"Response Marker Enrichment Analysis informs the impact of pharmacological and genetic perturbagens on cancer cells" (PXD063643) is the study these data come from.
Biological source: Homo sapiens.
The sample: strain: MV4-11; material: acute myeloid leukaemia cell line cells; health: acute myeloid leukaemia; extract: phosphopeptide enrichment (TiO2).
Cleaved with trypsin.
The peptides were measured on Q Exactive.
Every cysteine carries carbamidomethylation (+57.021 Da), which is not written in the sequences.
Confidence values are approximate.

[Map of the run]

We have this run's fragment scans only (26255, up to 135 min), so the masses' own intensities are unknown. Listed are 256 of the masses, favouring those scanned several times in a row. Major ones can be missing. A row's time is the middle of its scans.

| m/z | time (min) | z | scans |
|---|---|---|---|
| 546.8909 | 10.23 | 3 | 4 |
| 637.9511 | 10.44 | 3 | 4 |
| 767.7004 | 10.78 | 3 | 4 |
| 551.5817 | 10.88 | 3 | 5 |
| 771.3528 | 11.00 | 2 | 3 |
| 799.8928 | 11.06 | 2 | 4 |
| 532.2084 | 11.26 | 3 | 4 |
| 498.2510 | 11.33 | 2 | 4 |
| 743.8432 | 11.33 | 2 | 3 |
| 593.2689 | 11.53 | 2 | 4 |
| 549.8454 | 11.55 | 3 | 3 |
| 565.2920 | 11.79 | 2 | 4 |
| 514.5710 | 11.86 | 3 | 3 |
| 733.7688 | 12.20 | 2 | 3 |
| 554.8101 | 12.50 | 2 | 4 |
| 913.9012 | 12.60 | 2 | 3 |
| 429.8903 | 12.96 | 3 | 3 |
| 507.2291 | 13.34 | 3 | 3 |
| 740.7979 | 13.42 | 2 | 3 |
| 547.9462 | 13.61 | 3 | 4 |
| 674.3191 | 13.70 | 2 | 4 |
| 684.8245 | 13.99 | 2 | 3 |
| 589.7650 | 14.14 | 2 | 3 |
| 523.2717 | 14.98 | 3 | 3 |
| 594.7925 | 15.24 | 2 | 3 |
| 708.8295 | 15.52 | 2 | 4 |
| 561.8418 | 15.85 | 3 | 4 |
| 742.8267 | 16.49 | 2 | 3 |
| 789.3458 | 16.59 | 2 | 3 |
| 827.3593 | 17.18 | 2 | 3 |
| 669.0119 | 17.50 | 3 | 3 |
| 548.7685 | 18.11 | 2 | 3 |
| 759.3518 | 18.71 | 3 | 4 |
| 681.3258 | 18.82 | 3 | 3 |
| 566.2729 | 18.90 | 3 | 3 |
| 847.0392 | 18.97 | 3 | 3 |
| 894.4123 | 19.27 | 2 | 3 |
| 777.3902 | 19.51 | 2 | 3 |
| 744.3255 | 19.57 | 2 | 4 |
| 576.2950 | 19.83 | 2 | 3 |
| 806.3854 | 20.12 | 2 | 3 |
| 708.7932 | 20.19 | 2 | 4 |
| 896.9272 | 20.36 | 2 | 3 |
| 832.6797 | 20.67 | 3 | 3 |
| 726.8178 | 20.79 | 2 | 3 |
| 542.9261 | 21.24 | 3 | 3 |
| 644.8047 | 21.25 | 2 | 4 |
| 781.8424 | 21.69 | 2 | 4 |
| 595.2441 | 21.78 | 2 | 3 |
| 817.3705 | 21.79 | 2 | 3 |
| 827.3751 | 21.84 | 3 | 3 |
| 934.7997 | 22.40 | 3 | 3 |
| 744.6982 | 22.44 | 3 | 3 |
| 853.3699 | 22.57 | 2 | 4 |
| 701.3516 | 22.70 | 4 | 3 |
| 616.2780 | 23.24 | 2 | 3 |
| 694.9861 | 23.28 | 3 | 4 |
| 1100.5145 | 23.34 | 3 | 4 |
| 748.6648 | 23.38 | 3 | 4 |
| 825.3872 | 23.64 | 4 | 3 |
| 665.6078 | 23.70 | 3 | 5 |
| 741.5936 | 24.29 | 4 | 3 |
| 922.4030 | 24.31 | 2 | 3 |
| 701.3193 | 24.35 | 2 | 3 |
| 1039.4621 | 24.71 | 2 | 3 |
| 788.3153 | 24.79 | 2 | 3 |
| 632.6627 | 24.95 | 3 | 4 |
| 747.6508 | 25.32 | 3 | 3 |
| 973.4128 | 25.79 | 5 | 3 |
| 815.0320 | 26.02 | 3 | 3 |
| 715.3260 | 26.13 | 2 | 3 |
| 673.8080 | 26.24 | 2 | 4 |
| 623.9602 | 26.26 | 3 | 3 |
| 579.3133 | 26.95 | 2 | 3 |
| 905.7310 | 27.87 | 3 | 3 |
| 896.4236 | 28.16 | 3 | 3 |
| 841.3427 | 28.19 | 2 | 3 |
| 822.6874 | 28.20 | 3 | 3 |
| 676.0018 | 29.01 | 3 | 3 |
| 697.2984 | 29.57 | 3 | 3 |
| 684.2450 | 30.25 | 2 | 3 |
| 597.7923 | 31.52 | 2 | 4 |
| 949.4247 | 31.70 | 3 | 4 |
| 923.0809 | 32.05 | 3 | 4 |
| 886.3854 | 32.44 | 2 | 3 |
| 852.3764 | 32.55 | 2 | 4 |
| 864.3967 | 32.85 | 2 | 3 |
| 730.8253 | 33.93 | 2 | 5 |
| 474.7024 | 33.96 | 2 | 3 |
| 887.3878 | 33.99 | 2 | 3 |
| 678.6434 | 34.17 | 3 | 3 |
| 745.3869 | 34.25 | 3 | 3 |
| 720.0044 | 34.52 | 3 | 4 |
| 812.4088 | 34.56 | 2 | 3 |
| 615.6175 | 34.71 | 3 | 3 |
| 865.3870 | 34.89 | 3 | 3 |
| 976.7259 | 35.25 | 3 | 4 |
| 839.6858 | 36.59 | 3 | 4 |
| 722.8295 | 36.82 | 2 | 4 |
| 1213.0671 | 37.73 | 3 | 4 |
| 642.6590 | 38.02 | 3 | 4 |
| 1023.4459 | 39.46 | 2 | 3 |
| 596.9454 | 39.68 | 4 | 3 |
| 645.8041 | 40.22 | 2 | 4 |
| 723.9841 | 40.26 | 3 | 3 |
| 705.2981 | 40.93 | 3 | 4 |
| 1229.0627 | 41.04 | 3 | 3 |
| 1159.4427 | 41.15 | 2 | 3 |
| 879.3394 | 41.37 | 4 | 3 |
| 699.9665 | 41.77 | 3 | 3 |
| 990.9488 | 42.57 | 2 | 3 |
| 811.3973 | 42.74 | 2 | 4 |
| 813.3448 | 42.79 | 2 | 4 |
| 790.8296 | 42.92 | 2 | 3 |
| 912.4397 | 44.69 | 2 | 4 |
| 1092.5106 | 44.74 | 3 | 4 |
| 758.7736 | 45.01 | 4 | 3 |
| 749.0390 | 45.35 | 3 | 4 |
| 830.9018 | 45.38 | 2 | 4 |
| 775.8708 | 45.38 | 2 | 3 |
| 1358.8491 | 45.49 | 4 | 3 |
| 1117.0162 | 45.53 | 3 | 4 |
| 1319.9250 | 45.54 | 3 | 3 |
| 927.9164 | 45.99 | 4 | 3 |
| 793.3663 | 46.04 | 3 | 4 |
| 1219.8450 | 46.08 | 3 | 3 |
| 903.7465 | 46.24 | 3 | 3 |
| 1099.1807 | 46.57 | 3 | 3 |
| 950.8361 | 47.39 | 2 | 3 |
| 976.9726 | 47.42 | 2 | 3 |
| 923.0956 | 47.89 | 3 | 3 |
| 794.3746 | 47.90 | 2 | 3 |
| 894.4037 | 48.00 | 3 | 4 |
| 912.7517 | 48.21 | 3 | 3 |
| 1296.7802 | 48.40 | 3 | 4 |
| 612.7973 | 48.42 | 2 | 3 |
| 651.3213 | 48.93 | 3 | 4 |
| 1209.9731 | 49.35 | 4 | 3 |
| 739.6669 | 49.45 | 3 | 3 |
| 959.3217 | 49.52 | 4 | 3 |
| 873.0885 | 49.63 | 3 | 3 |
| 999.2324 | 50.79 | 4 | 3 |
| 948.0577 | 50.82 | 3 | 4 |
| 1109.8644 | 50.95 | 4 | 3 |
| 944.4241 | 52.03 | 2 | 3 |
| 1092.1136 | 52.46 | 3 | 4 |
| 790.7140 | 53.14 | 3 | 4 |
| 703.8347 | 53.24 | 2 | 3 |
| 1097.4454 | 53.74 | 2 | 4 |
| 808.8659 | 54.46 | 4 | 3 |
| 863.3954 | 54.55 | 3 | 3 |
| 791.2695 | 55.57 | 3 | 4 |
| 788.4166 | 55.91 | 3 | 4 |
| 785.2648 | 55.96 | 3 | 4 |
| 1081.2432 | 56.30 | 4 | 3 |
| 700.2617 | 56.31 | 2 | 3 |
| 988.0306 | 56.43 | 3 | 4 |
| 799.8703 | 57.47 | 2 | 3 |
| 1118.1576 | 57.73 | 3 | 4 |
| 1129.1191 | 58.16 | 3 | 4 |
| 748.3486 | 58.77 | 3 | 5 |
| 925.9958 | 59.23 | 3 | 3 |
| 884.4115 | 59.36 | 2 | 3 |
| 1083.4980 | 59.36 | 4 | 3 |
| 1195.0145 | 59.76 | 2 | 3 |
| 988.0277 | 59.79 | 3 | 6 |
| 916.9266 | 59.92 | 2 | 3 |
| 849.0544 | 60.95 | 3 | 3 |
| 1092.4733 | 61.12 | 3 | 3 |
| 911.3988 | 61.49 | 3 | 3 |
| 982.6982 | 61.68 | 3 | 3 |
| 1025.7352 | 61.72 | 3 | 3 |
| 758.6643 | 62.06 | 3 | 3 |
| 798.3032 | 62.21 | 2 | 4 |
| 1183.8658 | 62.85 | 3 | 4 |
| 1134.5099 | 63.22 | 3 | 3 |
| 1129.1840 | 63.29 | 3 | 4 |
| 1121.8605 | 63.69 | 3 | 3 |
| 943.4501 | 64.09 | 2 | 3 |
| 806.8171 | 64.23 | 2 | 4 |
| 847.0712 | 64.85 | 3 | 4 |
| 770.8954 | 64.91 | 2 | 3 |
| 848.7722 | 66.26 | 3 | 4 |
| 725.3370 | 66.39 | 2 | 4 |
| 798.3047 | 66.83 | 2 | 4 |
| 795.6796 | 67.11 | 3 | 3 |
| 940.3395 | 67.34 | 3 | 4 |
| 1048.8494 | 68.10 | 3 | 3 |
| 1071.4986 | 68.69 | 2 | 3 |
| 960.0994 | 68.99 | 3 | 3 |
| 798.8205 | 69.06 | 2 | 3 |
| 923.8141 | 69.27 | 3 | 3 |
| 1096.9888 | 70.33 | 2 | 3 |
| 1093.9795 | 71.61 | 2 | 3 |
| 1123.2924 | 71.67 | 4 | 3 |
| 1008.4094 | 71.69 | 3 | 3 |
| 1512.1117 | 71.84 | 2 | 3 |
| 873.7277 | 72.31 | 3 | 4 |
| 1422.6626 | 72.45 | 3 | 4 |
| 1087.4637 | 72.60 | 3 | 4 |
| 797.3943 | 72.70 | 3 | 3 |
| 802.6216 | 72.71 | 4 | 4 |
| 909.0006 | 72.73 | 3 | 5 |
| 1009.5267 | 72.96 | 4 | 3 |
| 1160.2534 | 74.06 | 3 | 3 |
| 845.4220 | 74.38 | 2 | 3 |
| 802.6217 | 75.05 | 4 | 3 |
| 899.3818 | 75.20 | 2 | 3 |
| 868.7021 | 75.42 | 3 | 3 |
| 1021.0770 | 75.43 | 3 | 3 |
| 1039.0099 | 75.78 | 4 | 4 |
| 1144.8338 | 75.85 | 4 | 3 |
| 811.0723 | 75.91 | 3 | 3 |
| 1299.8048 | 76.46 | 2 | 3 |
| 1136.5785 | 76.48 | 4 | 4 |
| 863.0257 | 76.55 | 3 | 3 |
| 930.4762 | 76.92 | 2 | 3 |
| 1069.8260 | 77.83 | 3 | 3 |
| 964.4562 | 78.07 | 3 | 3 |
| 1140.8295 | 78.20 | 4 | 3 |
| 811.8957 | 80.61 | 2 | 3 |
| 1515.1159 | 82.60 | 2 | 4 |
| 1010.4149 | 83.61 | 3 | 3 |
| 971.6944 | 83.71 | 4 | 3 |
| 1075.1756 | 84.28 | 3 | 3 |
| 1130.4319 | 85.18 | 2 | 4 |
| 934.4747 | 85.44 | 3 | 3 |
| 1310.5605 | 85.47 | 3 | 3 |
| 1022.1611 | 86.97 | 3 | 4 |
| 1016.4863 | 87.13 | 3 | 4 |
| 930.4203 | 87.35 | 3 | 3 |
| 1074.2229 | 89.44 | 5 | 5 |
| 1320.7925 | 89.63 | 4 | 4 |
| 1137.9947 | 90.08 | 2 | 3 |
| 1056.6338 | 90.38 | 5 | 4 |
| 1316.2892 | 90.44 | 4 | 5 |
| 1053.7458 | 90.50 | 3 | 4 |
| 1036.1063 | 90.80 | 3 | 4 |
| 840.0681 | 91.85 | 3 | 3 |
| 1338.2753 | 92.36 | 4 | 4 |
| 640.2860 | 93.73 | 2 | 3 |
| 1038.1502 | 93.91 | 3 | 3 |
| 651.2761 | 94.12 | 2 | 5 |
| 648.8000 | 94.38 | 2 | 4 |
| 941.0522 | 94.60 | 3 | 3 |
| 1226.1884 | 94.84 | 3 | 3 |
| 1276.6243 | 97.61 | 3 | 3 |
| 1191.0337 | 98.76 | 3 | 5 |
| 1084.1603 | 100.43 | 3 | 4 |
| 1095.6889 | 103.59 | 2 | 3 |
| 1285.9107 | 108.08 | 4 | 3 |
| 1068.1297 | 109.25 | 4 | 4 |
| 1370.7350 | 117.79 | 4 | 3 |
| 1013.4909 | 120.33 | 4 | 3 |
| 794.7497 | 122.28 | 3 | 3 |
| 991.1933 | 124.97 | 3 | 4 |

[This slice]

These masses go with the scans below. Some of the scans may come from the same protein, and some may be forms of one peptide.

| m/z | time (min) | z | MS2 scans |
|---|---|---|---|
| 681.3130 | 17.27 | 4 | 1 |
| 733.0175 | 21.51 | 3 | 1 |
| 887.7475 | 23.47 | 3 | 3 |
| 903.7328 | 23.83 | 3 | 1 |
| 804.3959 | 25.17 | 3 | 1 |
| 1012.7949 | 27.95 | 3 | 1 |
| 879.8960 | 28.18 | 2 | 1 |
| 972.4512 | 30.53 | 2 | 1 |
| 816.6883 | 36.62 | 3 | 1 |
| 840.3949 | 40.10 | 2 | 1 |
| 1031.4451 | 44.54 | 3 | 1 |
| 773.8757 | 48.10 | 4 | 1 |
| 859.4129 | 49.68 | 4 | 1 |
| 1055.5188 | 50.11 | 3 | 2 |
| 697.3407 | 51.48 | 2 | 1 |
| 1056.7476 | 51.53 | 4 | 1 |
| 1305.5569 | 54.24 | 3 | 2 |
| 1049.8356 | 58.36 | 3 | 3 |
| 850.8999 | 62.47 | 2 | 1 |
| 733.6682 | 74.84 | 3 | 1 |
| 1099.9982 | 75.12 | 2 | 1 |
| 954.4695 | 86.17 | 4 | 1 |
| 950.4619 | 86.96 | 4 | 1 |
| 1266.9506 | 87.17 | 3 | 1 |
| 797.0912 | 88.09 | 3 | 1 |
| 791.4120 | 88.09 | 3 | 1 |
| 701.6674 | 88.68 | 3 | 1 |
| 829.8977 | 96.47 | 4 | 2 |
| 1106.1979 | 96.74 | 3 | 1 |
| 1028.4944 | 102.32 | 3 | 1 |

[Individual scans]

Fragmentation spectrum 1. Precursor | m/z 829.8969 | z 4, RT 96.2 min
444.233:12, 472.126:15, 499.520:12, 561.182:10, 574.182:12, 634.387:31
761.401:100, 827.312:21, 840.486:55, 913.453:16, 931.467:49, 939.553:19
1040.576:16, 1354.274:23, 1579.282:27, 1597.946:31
Top candidate: ATLQALLEVVASDDGDVLDSFQTS[Phospho]PSTESLK - tentative
Source protein: Rho GTPase-activating protein 4 (ARHGAP4, P98171), if the peptide is right
Labelled peaks:
761.401,y7
840.486,b8
931.467,y9-H3PO4
939.553,b9

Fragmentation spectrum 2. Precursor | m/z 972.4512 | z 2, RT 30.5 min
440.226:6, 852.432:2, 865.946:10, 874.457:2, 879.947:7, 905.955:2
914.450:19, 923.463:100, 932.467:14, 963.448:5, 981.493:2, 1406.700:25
Top candidate: DRS[Phospho]VPNLTEGSLHEPGR - good
Source protein: Ankyrin repeat domain-containing protein 27 (ANKRD27, Q96NW4)
Labelled peaks:
923.463,p-H3PO4^2
1406.700,y13
865.946,y16-H3PO4^2
440.226,b4-H3PO4
963.448,b8
981.493,y9
852.432,y8

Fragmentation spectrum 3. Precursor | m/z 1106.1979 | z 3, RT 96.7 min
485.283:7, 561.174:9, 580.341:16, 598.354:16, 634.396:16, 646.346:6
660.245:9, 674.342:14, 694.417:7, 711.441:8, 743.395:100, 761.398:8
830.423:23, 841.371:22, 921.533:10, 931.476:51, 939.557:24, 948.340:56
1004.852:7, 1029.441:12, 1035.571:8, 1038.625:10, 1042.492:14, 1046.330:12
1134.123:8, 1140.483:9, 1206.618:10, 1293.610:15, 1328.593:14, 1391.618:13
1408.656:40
Top candidate: ATLQALLEVVASDDGDVLDSFQTSPS[Phospho]TESLK - tentative; alternatively ATLQALLEVVASDDGDVLDSFQTSPSTES[Phospho]LK - speculative; alternatively ATLQALLEVVASDDGDVLDSFQTSPST[Phospho]ESLK - speculative
Localization is not certain.
Source protein: Rho GTPase-activating protein 4 (ARHGAP4, P98171)
Labelled peaks (first sequence):
743.395,y7-H3PO4
931.476,y9-H3PO4
1408.656,y13-H3PO4
939.557,b9
830.423,y8-H3PO4
841.371,y7
598.354,b6
580.341,b6-H2O
1293.610,y12-H3PO4
1391.618,y12
1029.441,y9
1206.618,y11-H3PO4
921.533,b9-H2O
1038.625,b10
1140.483,y10-NH3
711.441,b7
694.417,b7-NH3
646.346,y6-H3PO4

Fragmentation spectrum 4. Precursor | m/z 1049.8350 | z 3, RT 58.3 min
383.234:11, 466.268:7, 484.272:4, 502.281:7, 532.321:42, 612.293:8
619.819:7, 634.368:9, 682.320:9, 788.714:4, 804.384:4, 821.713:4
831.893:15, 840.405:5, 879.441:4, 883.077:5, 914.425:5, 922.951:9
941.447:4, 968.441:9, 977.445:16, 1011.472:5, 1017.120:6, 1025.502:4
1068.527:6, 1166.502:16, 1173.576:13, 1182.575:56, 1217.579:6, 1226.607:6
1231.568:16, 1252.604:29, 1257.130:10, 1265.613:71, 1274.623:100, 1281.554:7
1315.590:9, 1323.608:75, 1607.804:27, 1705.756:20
Top candidate: TVSLTPSPTTQVETPDLVDHDNTS[Phospho]PLFR - fair; alternatively TVSLTPSPTTQVETPDLVDHDNT[Phospho]SPLFR - speculative
Localization is not certain.
Source protein: Tyrosine-protein phosphatase non-receptor type 12 (PTPN12, Q05209)
Labelled peaks (first sequence):
1274.623,y23-H3PO4^2
1323.608,y23^2
1182.575,y21-H3PO4^2
532.321,y4
1607.804,y14-H3PO4
1705.756,y14
1231.568,y21^2
1166.502,y9
383.234,b4-H2O
968.441,y16^2
502.281,b5
1068.527,y9-H3PO4
914.425,y7
804.384,y14-H3PO4^2
484.272,b5-H2O

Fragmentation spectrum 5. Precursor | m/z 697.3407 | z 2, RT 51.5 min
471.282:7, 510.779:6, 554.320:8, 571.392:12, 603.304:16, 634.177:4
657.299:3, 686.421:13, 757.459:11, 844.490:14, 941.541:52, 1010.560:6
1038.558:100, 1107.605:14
Top candidate: STPS[Phospho]PSADLLGLR - firm
Source protein: AP-2 complex subunit alpha-1 (AP2A1, O95782)
Labelled peaks:
941.541,y9
603.304,y11^2
1107.605,y11-H3PO4
844.490,y8
686.421,y6
571.392,y5
757.459,y7
554.320,y11-H3PO4^2
471.282,y9^2
1010.560,y10-H3PO4

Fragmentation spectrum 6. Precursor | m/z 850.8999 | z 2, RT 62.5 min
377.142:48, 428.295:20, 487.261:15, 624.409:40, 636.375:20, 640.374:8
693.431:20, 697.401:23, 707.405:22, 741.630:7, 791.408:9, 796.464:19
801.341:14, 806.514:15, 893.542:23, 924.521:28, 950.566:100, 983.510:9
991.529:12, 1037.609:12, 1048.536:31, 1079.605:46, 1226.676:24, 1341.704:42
Top candidate: NFDFEGSLS[Phospho]PVIAPK - firm
Source protein: Anaphase-promoting complex subunit 1 (ANAPC1, Q9H1A4)
Labelled peaks:
950.566,y10-H3PO4
377.142,b3
1079.605,y11-H3PO4
1341.704,y13-H3PO4
624.409,y6
1048.536,y10
1226.676,y12-H3PO4
893.542,y9-H3PO4
428.295,y4
693.431,y7-H3PO4
806.514,y8-H3PO4
487.261,y9-H2O^2
991.529,y9
791.408,y7

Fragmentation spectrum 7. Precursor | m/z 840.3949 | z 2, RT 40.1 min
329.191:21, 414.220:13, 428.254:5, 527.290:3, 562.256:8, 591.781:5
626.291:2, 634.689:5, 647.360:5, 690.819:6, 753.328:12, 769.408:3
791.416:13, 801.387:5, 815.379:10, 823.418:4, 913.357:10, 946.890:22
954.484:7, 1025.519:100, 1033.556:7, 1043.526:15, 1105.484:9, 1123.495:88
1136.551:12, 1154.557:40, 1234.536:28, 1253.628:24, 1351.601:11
Top candidate: SLGAVEPICSVNT[Phospho]PR - fair; alternatively SLGAVEPICS[Phospho]VNTPR - speculative
Localization is not certain.
Source protein: Tyrosine-protein phosphatase non-receptor type 7 (PTPN7, P35236)
Labelled peaks (first sequence):
1025.519,y9-H3PO4
1123.495,y9
1154.557,y10-H3PO4
1234.536,y10-H2O
1253.628,y11-H3PO4
791.416,p-H3PO4^2
753.328,y6
1351.601,y11
913.357,y7
815.379,y7-H3PO4
1105.484,y9-H2O
562.256,y9^2
428.254,b5

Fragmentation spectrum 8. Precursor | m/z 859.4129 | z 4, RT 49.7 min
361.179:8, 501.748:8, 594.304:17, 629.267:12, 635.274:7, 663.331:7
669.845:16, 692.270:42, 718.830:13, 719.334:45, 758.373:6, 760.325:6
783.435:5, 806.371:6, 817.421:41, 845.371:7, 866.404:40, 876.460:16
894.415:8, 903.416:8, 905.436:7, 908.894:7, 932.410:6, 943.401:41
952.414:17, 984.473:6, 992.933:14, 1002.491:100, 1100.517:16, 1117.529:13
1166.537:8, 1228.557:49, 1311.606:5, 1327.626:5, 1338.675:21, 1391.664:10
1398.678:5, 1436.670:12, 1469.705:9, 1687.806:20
Top candidate: unidentified

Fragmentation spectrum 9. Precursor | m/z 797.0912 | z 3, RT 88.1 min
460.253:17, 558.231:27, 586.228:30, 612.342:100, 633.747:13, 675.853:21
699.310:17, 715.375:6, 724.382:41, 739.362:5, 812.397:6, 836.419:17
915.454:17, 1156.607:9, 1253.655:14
Top candidate: QPS[Phospho]PLLLLPPPAGLTSDPGPSVR - good
Source protein: Protein capicua homolog (CIC, Q96RK0)
Labelled peaks:
612.342,y6
724.382,y15^2
586.228,b5-NH3
675.853,y14^2
699.310,b6-NH3
915.454,y9
1253.655,y13
1156.607,y12
715.375,y15-H2O^2
812.397,b7-NH3

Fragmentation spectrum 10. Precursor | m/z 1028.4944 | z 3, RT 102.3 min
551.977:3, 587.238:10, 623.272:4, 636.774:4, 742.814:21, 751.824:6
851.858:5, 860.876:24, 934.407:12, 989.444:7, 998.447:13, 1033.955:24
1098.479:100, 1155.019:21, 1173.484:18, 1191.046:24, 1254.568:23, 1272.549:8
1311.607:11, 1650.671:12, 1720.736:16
Top candidate: PEEVHHGEEEVETFAFQAEIAQLMSLI - good
Source protein: Heat shock protein HSP 90-beta (HSP90AB1, P08238)
Labelled peaks:
1098.479,b19^2
860.876,b15^2
1033.955,b18^2
1254.568,b22^2
1155.019,b20^2
742.814,b13-H2O^2
1173.484,b10
1720.736,b15
998.447,b17^2
934.407,b16^2
587.238,b10^2
1272.549,b11
989.444,b17-H2O^2
751.824,b13^2
636.774,b11^2

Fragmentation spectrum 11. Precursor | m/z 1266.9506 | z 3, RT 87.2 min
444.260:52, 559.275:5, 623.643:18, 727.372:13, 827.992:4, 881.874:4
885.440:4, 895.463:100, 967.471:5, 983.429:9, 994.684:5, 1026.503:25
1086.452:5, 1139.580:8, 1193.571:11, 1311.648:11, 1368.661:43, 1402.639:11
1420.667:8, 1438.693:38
Top candidate: APPLPDS[Phospho]PQPLASSPGPWGLEALAGGDLMPAPADPTAR at M+1 - fair; alternatively APPLPDSPQPLASS[Phospho]PGPWGLEALAGGDLMPAPADPTAR at M+1 - speculative
Localization is not certain.
Source protein: F-BAR domain only protein 1 (FCHO1, O14526)
Labelled peaks (first sequence):
895.463,y9
444.260,y4
1368.661,y14
1026.503,y10
727.372,y7
1193.571,b11
1311.648,y13
983.429,b9
1420.667,b14-H2O
1139.580,y11
559.275,y5
885.440,b9-H3PO4

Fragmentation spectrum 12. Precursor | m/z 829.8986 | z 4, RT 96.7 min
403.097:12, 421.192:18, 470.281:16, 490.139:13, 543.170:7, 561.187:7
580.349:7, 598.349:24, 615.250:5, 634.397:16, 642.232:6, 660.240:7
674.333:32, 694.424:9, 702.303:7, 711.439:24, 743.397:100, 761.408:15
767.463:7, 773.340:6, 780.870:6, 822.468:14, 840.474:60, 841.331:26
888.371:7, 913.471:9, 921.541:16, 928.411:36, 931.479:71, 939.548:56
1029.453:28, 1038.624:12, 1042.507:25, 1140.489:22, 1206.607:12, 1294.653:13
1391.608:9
Top candidate: ATLQALLEVVASDDGDVLDSFQTSPSTES[Phospho]LK - speculative; alternatively ATLQALLEVVASDDGDVLDSFQTSPS[Phospho]TESLK - speculative; alternatively ATLQALLEVVASDDGDVLDSFQTSPST[Phospho]ESLK - speculative; alternatively ATLQALLEVVASDDGDVLDSFQTS[Phospho]PSTESLK - speculative
Localization is not certain.
Source protein: Rho GTPase-activating protein 4 (ARHGAP4, P98171)
Labelled peaks (first sequence):
743.397,y7-H3PO4
931.479,y9-H3PO4
840.474,b8
939.548,b9
928.411,y8
1029.453,y9
711.439,b7
598.349,b6
1140.489,y10-NH3
421.192,y7^2
921.541,b9-H2O
822.468,b8-H2O
1206.607,y11-H3PO4
1038.624,b10
1391.608,y12
694.424,b7-NH3
580.349,b6-H2O

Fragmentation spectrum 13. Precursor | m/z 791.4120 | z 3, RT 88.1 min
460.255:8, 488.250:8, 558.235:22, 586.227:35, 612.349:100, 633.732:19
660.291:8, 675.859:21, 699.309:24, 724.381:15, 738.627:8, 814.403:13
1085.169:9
Compared with scan 9, the neutral mass is about 17.04 Da lighter. Shared peaks include scan 9's y6, y14^2 and y15^2.
Top candidate: [Gln->pyro-Glu]-QPS[Phospho]PLLLLPPPAGLTSDPGPSVR - good
Source protein: Protein capicua homolog (CIC, Q96RK0)
Labelled peaks:
612.349,y6
586.227,b5
699.309,b6
558.235,a5
675.859,y14^2
724.381,y15^2
814.403,y8
488.250,b5-H3PO4

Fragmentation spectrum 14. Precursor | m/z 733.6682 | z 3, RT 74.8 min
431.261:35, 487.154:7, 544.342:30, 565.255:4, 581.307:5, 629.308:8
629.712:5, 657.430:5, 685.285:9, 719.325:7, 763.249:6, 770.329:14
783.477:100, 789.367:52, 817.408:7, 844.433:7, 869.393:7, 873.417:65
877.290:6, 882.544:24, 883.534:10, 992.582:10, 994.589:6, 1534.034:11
Top candidate: EDEMEENLTQVGS[Phospho]ILGNLK - good
Source protein: Synaptosomal-associated protein 23 (SNAP23, O00161)
Labelled peaks:
783.477,y8-H3PO4
431.261,y4
544.342,y5
882.544,y9-H3PO4
487.154,b4-H2O
877.290,b7
763.249,b6
657.430,y6

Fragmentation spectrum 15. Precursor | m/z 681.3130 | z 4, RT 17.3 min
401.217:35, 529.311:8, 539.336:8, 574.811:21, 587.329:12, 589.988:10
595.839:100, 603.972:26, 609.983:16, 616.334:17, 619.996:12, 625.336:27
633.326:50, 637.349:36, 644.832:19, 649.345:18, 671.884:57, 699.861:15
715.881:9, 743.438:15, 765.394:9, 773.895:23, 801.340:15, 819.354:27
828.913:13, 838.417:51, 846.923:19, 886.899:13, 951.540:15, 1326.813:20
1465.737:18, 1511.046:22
Top candidate: SEKNEGSSIEDAQTS[Phospho]QHATLKPER - fair; alternatively SEKNEGSSIEDAQT[Phospho]SQHATLKPER - speculative
Localization is not certain.
Source protein: CASP8-associated protein 2 (CASP8AP2, Q9UKL3)
Labelled peaks (first sequence):
401.217,y3
819.354,b8
625.336,y11-H3PO4^2
574.811,y10-H3PO4^2
846.923,y15-H3PO4^2
801.340,b8-H2O
951.540,y8
743.438,y6
886.899,y15-H2O^2
529.311,y4

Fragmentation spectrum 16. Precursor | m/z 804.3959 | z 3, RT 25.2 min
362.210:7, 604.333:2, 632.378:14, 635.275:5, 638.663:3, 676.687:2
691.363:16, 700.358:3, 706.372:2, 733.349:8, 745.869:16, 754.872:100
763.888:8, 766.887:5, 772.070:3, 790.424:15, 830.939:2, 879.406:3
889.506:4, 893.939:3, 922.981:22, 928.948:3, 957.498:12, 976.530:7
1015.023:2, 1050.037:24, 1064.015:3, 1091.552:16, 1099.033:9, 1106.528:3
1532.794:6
Top candidate: TIANS[Phospho]PSKPSEKDSVVSLESQK - firm
Source protein: Serum response factor-binding protein 1 (SRFBP1, Q8NEF9)
Labelled peaks:
1050.037,y20-H3PO4^2
922.981,y17^2
1091.552,y10
691.363,y6
790.424,y7
957.498,y18-H3PO4^2
1099.033,y20^2
362.210,y3
976.530,y9
1532.794,y14
766.887,y14^2
889.506,y8
879.406,b8
604.333,y5
830.939,y15^2

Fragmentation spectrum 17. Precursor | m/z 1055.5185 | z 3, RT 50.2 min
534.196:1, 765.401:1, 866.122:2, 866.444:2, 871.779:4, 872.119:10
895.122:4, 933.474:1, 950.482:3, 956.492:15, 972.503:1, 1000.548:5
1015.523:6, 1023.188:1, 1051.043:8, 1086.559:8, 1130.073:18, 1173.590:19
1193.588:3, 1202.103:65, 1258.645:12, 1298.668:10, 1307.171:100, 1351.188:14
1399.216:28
Top candidate: SLS[Phospho]PSPLGSSAASTALERPSFLSQTGHGVSR - fair; alternatively S[Phospho]LSPSPLGSSAASTALERPSFLSQTGHGVSR - speculative
Localization is not certain.
Source protein: F-BAR domain only protein 1 (FCHO1, O14526)
Labelled peaks (first sequence):
1307.171,y26^2
1202.103,y24^2
1399.216,y28^2
1173.590,y23^2
1130.073,y22^2
1258.645,y25^2
1298.668,y26-NH3^2
1051.043,y20^2
1086.559,y21^2
1015.523,y19^2
1193.588,y24-NH3^2
534.196,b5-H2O

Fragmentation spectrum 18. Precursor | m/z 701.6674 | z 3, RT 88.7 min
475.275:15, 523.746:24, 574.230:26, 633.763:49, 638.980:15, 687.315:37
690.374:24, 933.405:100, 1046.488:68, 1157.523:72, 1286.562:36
Top candidate: NMAEQIIQEIY[Phospho]SQIQSK - good
Source protein: Transketolase (TKT, P29401)
Labelled peaks:
933.405,y7
1157.523,y9-H2O
1046.488,y8
687.315,b6
1286.562,y10-NH3
574.230,b5
523.746,y8^2
690.374,y6

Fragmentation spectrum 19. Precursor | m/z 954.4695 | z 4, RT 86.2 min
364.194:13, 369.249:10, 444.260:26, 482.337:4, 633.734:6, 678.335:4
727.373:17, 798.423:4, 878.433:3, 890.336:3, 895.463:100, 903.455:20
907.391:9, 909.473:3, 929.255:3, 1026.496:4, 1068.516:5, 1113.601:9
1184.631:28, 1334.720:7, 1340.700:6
Top candidate: APPLPDSPQPLASS[Phospho]PGPWGLEALAGGDLM[Oxidation]PAPADPTAR at M+1 - tentative; alternatively APPLPDSPQPLAS[Phospho]SPGPWGLEALAGGDLM[Oxidation]PAPADPTAR at M+1 - speculative
Localization is not certain.
Source protein: F-BAR domain only protein 1 (FCHO1, O14526), if the peptide is right
Labelled peaks (first sequence):
895.463,y9
1184.631,b12
444.260,y4
903.455,b9
727.373,y7
364.194,y7^2
1113.601,b11
1340.700,b14-H3PO4
678.335,b7
798.423,y8
878.433,y9-NH3

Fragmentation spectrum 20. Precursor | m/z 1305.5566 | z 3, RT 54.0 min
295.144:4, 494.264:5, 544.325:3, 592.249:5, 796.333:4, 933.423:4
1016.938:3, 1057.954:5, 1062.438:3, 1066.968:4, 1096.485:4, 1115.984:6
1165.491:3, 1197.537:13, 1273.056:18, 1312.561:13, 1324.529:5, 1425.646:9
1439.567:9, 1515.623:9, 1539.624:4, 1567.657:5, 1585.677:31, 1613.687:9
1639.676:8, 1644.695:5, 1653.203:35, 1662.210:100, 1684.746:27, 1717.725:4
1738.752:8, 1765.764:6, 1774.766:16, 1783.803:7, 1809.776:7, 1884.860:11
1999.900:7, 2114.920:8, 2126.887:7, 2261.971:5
Top candidate: AKS[Phospho]PQPPVEEEDEHFDDTVVCLDTYNCDLHFK - firm
Source protein: Heterogeneous nuclear ribonucleoprotein U (HNRNPU, Q00839)
Labelled peaks:
1662.210,y27^2
1653.203,y27-H2O^2
1585.677,y12
1684.746,y13
1774.766,y29^2
1312.561,y10
1197.537,y9
1884.860,y15
1515.623,y24^2
1613.687,y26^2
1425.646,y11
2114.920,y17
1999.900,y16
1783.803,y14
1765.764,y29-H2O^2
2261.971,y18
592.249,b5
1567.657,y12-H2O
1057.954,y17^2
1096.485,y8
1717.725,y28-NH3^2
933.423,y7
1066.968,b19-H3PO4^2
1539.624,b26-H2O^2
1165.491,b20^2
544.325,y4

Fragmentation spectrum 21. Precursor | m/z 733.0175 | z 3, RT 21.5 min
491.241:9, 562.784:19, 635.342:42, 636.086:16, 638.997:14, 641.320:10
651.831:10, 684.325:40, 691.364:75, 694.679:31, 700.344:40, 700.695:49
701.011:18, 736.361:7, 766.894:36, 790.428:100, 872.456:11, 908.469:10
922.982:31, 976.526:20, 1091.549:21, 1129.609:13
Against scan 16, this peptide measures about 214.14 Da lighter. Shared peaks include that scan's y6, y7, y9, y10, y14^2 and y17^2.
Top candidate: ANS[Phospho]PSKPSEKDSVVSLESQK - good
Source protein: Serum response factor-binding protein 1 (SRFBP1, Q8NEF9)
Labelled peaks:
790.428,y7
691.364,y6
766.894,y14^2
922.982,y17^2
1091.549,y10
976.526,y9
872.456,y8-NH3
491.241,y4

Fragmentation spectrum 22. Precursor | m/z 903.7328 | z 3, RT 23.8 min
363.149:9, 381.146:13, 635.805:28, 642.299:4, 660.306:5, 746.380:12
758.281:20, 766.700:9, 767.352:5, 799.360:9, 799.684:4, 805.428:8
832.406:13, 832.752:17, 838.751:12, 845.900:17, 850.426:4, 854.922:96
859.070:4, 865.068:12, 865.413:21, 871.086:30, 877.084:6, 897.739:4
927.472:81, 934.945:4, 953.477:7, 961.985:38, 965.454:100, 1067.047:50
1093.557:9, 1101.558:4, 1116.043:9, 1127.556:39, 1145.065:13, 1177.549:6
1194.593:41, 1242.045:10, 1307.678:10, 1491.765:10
Top candidate: HSSS[Phospho]PLS[Phospho]PGGPTHLTKPTTTSSSER - fair; alternatively HS[Phospho]SSPLS[Phospho]PGGPTHLTKPTTTSSSER - speculative; alternatively HSS[Phospho]SPLS[Phospho]PGGPTHLTKPTTTSSSER - speculative
Localization is not certain.
Source protein: Nuclear receptor corepressor 2 (NCOR2, Q9Y618)
Labelled peaks (first sequence):
965.454,y9
927.472,y18^2
1067.047,y21-H3PO4^2
1194.593,y11
961.985,y19-H3PO4^2
871.086,p-H3PO4^3
758.281,b7-H3PO4
381.146,b4-H3PO4
1307.678,y12
1116.043,y21^2
1093.557,y10
363.149,internal-TSSS
767.352,y7
897.739,p-H2O^3
850.426,y16^2

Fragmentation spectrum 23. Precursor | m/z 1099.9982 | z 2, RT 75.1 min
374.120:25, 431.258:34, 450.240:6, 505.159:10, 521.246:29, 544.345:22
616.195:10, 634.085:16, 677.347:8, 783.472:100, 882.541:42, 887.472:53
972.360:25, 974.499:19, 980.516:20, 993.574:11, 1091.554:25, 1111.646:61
Top candidate: EDEMEENLTQVGS[Phospho]ILGNLK - good
Source protein: Synaptosomal-associated protein 23 (SNAP23, O00161)
Labelled peaks:
783.472,y8-H3PO4
1111.646,y11-H3PO4
882.541,y9-H3PO4
431.258,y4
374.120,b3
1091.554,y10-NH3
972.360,b8-H2O
544.345,y5
980.516,y9
505.159,b4
616.195,b5-H2O

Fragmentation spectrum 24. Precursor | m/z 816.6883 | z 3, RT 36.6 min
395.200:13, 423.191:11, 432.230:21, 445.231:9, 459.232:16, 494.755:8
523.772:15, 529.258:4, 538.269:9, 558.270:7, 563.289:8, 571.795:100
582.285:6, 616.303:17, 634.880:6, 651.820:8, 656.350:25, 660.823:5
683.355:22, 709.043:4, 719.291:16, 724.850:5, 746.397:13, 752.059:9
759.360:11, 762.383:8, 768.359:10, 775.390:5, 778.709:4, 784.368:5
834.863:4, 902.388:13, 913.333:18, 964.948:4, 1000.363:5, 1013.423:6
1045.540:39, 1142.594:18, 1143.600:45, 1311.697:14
Top candidate: DGLHFLPHASSSAQSPCGS[Phospho]PGMK - good
Source protein: Girdin (CCDC88A, Q3V6T2)
Labelled peaks:
683.355,b6
432.230,y4
913.333,y8
616.303,b12-H2O^2
459.232,b8^2
902.388,y9-H3PO4
423.191,b4
759.360,b15-H2O^2
768.359,b15^2
538.269,b10^2
494.755,b9^2
762.383,b7-H2O
651.820,b13-H2O^2
558.270,y6-H3PO4
1013.423,y19^2
660.823,b13^2
724.850,b14^2
1000.363,y9
529.258,b10-H2O^2

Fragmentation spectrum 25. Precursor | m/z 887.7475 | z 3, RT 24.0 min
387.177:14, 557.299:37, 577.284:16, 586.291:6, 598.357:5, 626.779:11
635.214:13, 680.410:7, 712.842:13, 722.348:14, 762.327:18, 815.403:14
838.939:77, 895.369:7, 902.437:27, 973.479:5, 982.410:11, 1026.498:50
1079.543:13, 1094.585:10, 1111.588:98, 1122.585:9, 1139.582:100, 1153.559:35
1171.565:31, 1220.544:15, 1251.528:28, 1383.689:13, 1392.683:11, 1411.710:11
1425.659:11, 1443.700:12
Top candidate: ATASPRPSSGNIPSS[Phospho]PTASGGGSPTSPR - tentative; alternatively ATASPRPSSGNIPS[Phospho]SPTASGGGSPTSPR - speculative; alternatively ATASPRPSSGNIPSSPT[Phospho]ASGGGSPTSPR - speculative
Localization is not certain.
Source protein: Bridging integrator 2 (BIN2, Q9UBW5)
Labelled peaks (first sequence):
1139.582,b12
1111.588,a12
1026.498,b11
1153.559,y13-H2O
1171.565,y13
902.437,y10
577.284,y13-H2O^2
815.403,y9
712.842,y16-H3PO4^2
1392.683,b15-H3PO4
586.291,y13^2
973.479,y11

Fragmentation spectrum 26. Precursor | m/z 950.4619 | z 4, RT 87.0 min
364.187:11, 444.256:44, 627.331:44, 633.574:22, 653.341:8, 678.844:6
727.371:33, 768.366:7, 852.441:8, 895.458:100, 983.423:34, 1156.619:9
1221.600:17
Top candidate: APPLPDS[Phospho]PQPLASSPGPWGLEALAGGDLMPAPADPTAR at M+1 - tentative
Source protein: F-BAR domain only protein 1 (FCHO1, O14526), if the peptide is right
Labelled peaks:
895.458,y9
444.256,y4
983.423,b9
727.371,y7
364.187,y7^2
768.366,y16-NH3^2

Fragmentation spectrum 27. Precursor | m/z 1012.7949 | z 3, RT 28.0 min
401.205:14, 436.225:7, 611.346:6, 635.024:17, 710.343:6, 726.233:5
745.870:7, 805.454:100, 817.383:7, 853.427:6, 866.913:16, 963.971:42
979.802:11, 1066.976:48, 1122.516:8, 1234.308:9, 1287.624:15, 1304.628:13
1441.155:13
Top candidate: HNIAGTTHSGAEKDVDVSEDS[Phospho]PPPLPER at M+1 - good
Source protein: Tyrosine-protein phosphatase non-receptor type 12 (PTPN12, Q05209)
Labelled peaks:
805.454,y7
1066.976,b21-H3PO4^2
866.913,b17^2
1287.624,b13-NH3
1441.155,y27-NH3^2
1304.628,b13
979.802,p-H3PO4^3
436.225,b4
817.383,b16^2
611.346,y5
710.343,b14^2

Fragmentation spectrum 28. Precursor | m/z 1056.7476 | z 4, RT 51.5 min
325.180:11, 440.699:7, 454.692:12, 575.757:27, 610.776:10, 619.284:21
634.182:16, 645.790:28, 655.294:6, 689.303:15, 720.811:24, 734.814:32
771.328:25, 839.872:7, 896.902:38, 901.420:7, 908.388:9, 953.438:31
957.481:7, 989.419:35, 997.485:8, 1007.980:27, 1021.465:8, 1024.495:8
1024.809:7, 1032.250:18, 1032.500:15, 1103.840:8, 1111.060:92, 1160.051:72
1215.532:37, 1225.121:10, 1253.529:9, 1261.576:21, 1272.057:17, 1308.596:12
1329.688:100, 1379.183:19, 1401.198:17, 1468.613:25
Top candidate: DREGPTDHLESACPLNLPLQNNHTAADMYLSPVRS[Phospho]PK - tentative; alternatively DREGPTDHLESACPLNLPLQNNHTAADMYLS[Phospho]PVRSPK - speculative
Localization is not certain.
Source protein: Retinoblastoma-associated protein (RB1, P06400)
Labelled peaks (first sequence):
1329.688,y24-H3PO4^2
1111.060,y20-H3PO4^2
1160.051,y20^2
896.902,b16^2
734.814,b13^2
953.438,b17^2
645.790,b12-H2O^2
575.757,b10^2
1468.613,b13
771.328,b7
619.284,b11^2
1032.250,p-H3PO4^4
1032.500,p-H3PO4^4 M+1
454.692,b8^2
1308.596,b12
908.388,b8
1021.465,b9
839.872,b15^2

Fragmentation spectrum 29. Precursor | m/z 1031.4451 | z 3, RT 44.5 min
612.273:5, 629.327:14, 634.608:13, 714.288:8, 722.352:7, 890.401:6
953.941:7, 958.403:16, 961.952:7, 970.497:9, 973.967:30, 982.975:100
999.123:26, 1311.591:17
Top candidate: HISESCPFPS[Phospho]PGGQLAEVHSVS[Phospho]PEQGAK - tentative; alternatively HISESCPFPS[Phospho]PGGQLAEVHS[Phospho]VSPEQGAK - speculative; alternatively HISESCPFPSPGGQLAEVHS[Phospho]VS[Phospho]PEQGAK - speculative
Localization is not certain.
Source protein: Probable ATP-dependent RNA helicase DDX59 (DDX59, Q5T1V6), if the peptide is right
Labelled peaks (first sequence):
958.403,b8
629.327,y6
714.288,b6

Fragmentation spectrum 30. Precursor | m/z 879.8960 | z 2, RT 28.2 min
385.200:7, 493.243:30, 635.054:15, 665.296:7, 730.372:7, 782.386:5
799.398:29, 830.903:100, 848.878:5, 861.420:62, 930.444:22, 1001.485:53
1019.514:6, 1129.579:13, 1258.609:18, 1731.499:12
Top candidate: AMTVEKAS[Phospho]PVGDGNFR - good
Source protein: C2 domain-containing protein 5 (C2CD5, Q86YS7)
Labelled peaks:
830.903,p-H3PO4^2
861.420,y8
1001.485,y10-H3PO4
493.243,y4
930.444,y9-H3PO4
1258.609,y12-H3PO4
1129.579,y11-H3PO4
665.296,y6

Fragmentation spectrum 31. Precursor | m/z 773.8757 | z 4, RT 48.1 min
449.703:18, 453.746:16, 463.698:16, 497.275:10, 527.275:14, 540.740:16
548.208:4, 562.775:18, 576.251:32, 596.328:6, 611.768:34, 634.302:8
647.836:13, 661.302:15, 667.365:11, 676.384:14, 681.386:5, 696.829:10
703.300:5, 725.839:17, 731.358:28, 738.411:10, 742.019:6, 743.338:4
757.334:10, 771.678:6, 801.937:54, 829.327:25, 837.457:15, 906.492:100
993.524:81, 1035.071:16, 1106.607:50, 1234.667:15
Top candidate: RS[Phospho]PPGAGGS[Phospho]PPGAAVAPSALQLSPAAAAAAAHR - good
Source protein: Iroquois-class homeodomain protein IRX-3 (IRX3, P78415)
Labelled peaks:
906.492,y10
993.524,y11
801.937,y17^2
1106.607,y12
611.768,b14-H3PO4^2
576.251,b13-H3PO4^2
829.327,b9-H3PO4
463.698,b10-H3PO4^2
1035.071,y23^2
453.746,y10^2
540.740,b12-H3PO4^2
1234.667,y13
837.457,y18^2
661.302,b15-H3PO4^2
667.365,y7
696.829,b16-H3PO4^2
738.411,y8
497.275,internal-PSALQ
596.328,y6
703.300,b7

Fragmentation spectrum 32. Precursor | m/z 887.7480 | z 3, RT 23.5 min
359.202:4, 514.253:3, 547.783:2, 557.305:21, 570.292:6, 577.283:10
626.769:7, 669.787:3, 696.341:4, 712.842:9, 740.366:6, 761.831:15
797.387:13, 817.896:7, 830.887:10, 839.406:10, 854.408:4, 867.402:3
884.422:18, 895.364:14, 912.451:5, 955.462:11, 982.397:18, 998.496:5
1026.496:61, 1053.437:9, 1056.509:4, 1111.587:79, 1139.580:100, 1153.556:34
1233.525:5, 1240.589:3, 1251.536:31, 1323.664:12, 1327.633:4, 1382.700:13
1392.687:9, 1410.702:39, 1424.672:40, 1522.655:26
Top candidate: ATASPRPSSGNIPSSPTASGGGS[Phospho]PTSPR - good
Source protein: Bridging integrator 2 (BIN2, Q9UBW5)
Labelled peaks:
1139.580,b12
1111.587,a12
1026.496,b11
1424.672,y16-H3PO4
1410.702,b15
1153.556,y13-H3PO4
1251.536,y13
1522.655,y16
557.305,y5
884.422,y10-H3PO4
982.397,y10
761.831,y16^2
895.364,y9
1382.700,a15
797.387,y9-H3PO4
1323.664,b14
955.462,y11-H3PO4
577.283,y13-H3PO4^2
712.842,y16-H3PO4^2
1392.687,b15-H2O
1053.437,y11
570.292,b12^2
740.366,y8-H3PO4
998.496,a11
912.451,b10
1233.525,y13-H2O
1327.633,y15-H3PO4
359.202,y3
1056.509,y12-H3PO4
1240.589,y14-H3PO4
669.787,y14^2

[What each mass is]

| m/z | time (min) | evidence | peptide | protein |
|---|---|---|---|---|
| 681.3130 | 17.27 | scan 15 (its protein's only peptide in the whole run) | SEKNEGSSIEDAQTS[Phospho]QHATLKPER (site uncertain) | CASP8AP2 (rests on one peptide) |
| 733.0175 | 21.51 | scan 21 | ANS[Phospho]PSKPSEKDSVVSLESQK | SRFBP1 |
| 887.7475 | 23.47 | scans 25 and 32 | ATASPRPSSGNIPSSPTASGGGS[Phospho]PTSPR | BIN2 |
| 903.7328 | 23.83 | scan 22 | HSSS[Phospho]PLS[Phospho]PGGPTHLTKPTTTSSSER (site uncertain) | NCOR2 |
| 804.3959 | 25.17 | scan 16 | TIANS[Phospho]PSKPSEKDSVVSLESQK | SRFBP1 |
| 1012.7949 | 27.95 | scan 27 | HNIAGTTHSGAEKDVDVSEDS[Phospho]PPPLPER at M+1 | PTPN12 |
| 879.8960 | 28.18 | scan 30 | AMTVEKAS[Phospho]PVGDGNFR | C2CD5 |
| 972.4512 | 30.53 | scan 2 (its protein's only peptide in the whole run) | DRS[Phospho]VPNLTEGSLHEPGR | ANKRD27 (rests on one peptide) |
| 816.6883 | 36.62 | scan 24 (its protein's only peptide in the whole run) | DGLHFLPHASSSAQSPCGS[Phospho]PGMK | CCDC88A (rests on one peptide) |
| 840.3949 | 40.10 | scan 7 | SLGAVEPICSVNT[Phospho]PR (site uncertain) | PTPN7 |
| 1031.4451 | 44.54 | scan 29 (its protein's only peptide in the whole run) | HISESCPFPS[Phospho]PGGQLAEVHSVS[Phospho]PEQGAK (only a guess) | DDX59, if the peptide is right (rests on one peptide) |
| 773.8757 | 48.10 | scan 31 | RS[Phospho]PPGAGGS[Phospho]PPGAAVAPSALQLSPAAAAAAAHR | IRX3 |
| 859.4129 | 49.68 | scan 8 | unknown | - |
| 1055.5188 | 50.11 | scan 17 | SLS[Phospho]PSPLGSSAASTALERPSFLSQTGHGVSR (site uncertain) | FCHO1 |
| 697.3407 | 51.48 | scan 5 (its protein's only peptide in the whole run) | STPS[Phospho]PSADLLGLR | AP2A1 (rests on one peptide) |
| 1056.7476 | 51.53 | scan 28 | DREGPTDHLESACPLNLPLQNNHTAADMYLSPVRS[Phospho]PK (site uncertain) | RB1 |
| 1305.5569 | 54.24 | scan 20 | AKS[Phospho]PQPPVEEEDEHFDDTVVCLDTYNCDLHFK | HNRNPU |
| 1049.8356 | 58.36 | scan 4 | TVSLTPSPTTQVETPDLVDHDNTS[Phospho]PLFR (site uncertain) | PTPN12 |
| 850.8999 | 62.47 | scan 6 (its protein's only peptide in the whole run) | NFDFEGSLS[Phospho]PVIAPK | ANAPC1 (rests on one peptide) |
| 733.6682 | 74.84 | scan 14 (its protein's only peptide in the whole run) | EDEMEENLTQVGS[Phospho]ILGNLK | SNAP23 (rests on one peptide) |
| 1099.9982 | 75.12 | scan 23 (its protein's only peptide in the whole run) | EDEMEENLTQVGS[Phospho]ILGNLK | SNAP23 (rests on one peptide) |
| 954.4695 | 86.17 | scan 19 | APPLPDSPQPLASS[Phospho]PGPWGLEALAGGDLM[Oxidation]PAPADPTAR at M+1 (uncertain) | FCHO1, if the peptide is right |
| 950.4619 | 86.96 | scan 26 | APPLPDS[Phospho]PQPLASSPGPWGLEALAGGDLMPAPADPTAR at M+1 (uncertain) | FCHO1, if the peptide is right |
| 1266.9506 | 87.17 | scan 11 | APPLPDS[Phospho]PQPLASSPGPWGLEALAGGDLMPAPADPTAR at M+1 (site uncertain) | FCHO1 |
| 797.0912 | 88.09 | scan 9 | QPS[Phospho]PLLLLPPPAGLTSDPGPSVR | CIC |
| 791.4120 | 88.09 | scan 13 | [Gln->pyro-Glu]-QPS[Phospho]PLLLLPPPAGLTSDPGPSVR | CIC |
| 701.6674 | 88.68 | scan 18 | NMAEQIIQEIY[Phospho]SQIQSK | TKT |
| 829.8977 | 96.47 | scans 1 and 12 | ATLQALLEVVASDDGDVLDSFQTS[Phospho]PSTESLK (uncertain) | ARHGAP4, if the peptide is right |
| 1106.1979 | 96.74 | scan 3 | ATLQALLEVVASDDGDVLDSFQTSPS[Phospho]TESLK (site uncertain) | ARHGAP4 |
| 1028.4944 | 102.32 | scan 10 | PEEVHHGEEEVETFAFQAEIAQLMSLI | HSP90AB1 |

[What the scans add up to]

- Scans 4 and 27: 2 peptides of Tyrosine-protein phosphatase non-receptor type 12 (PTPN12, Q05209). These scans cover residues 565-592 and 653-680 of its 780 residues.
- Scans 11 and 17: 2 peptides of F-BAR domain only protein 1 (FCHO1, O14526). These scans cover residues 517-554 and 583-613 of its 889 residues. Scans 19 and 26 may belong here too.
- Scans 16 and 21: 2 peptides of Serum response factor-binding protein 1 (SRFBP1, Q8NEF9). These scans cover residues 199-220 of its 429 residues.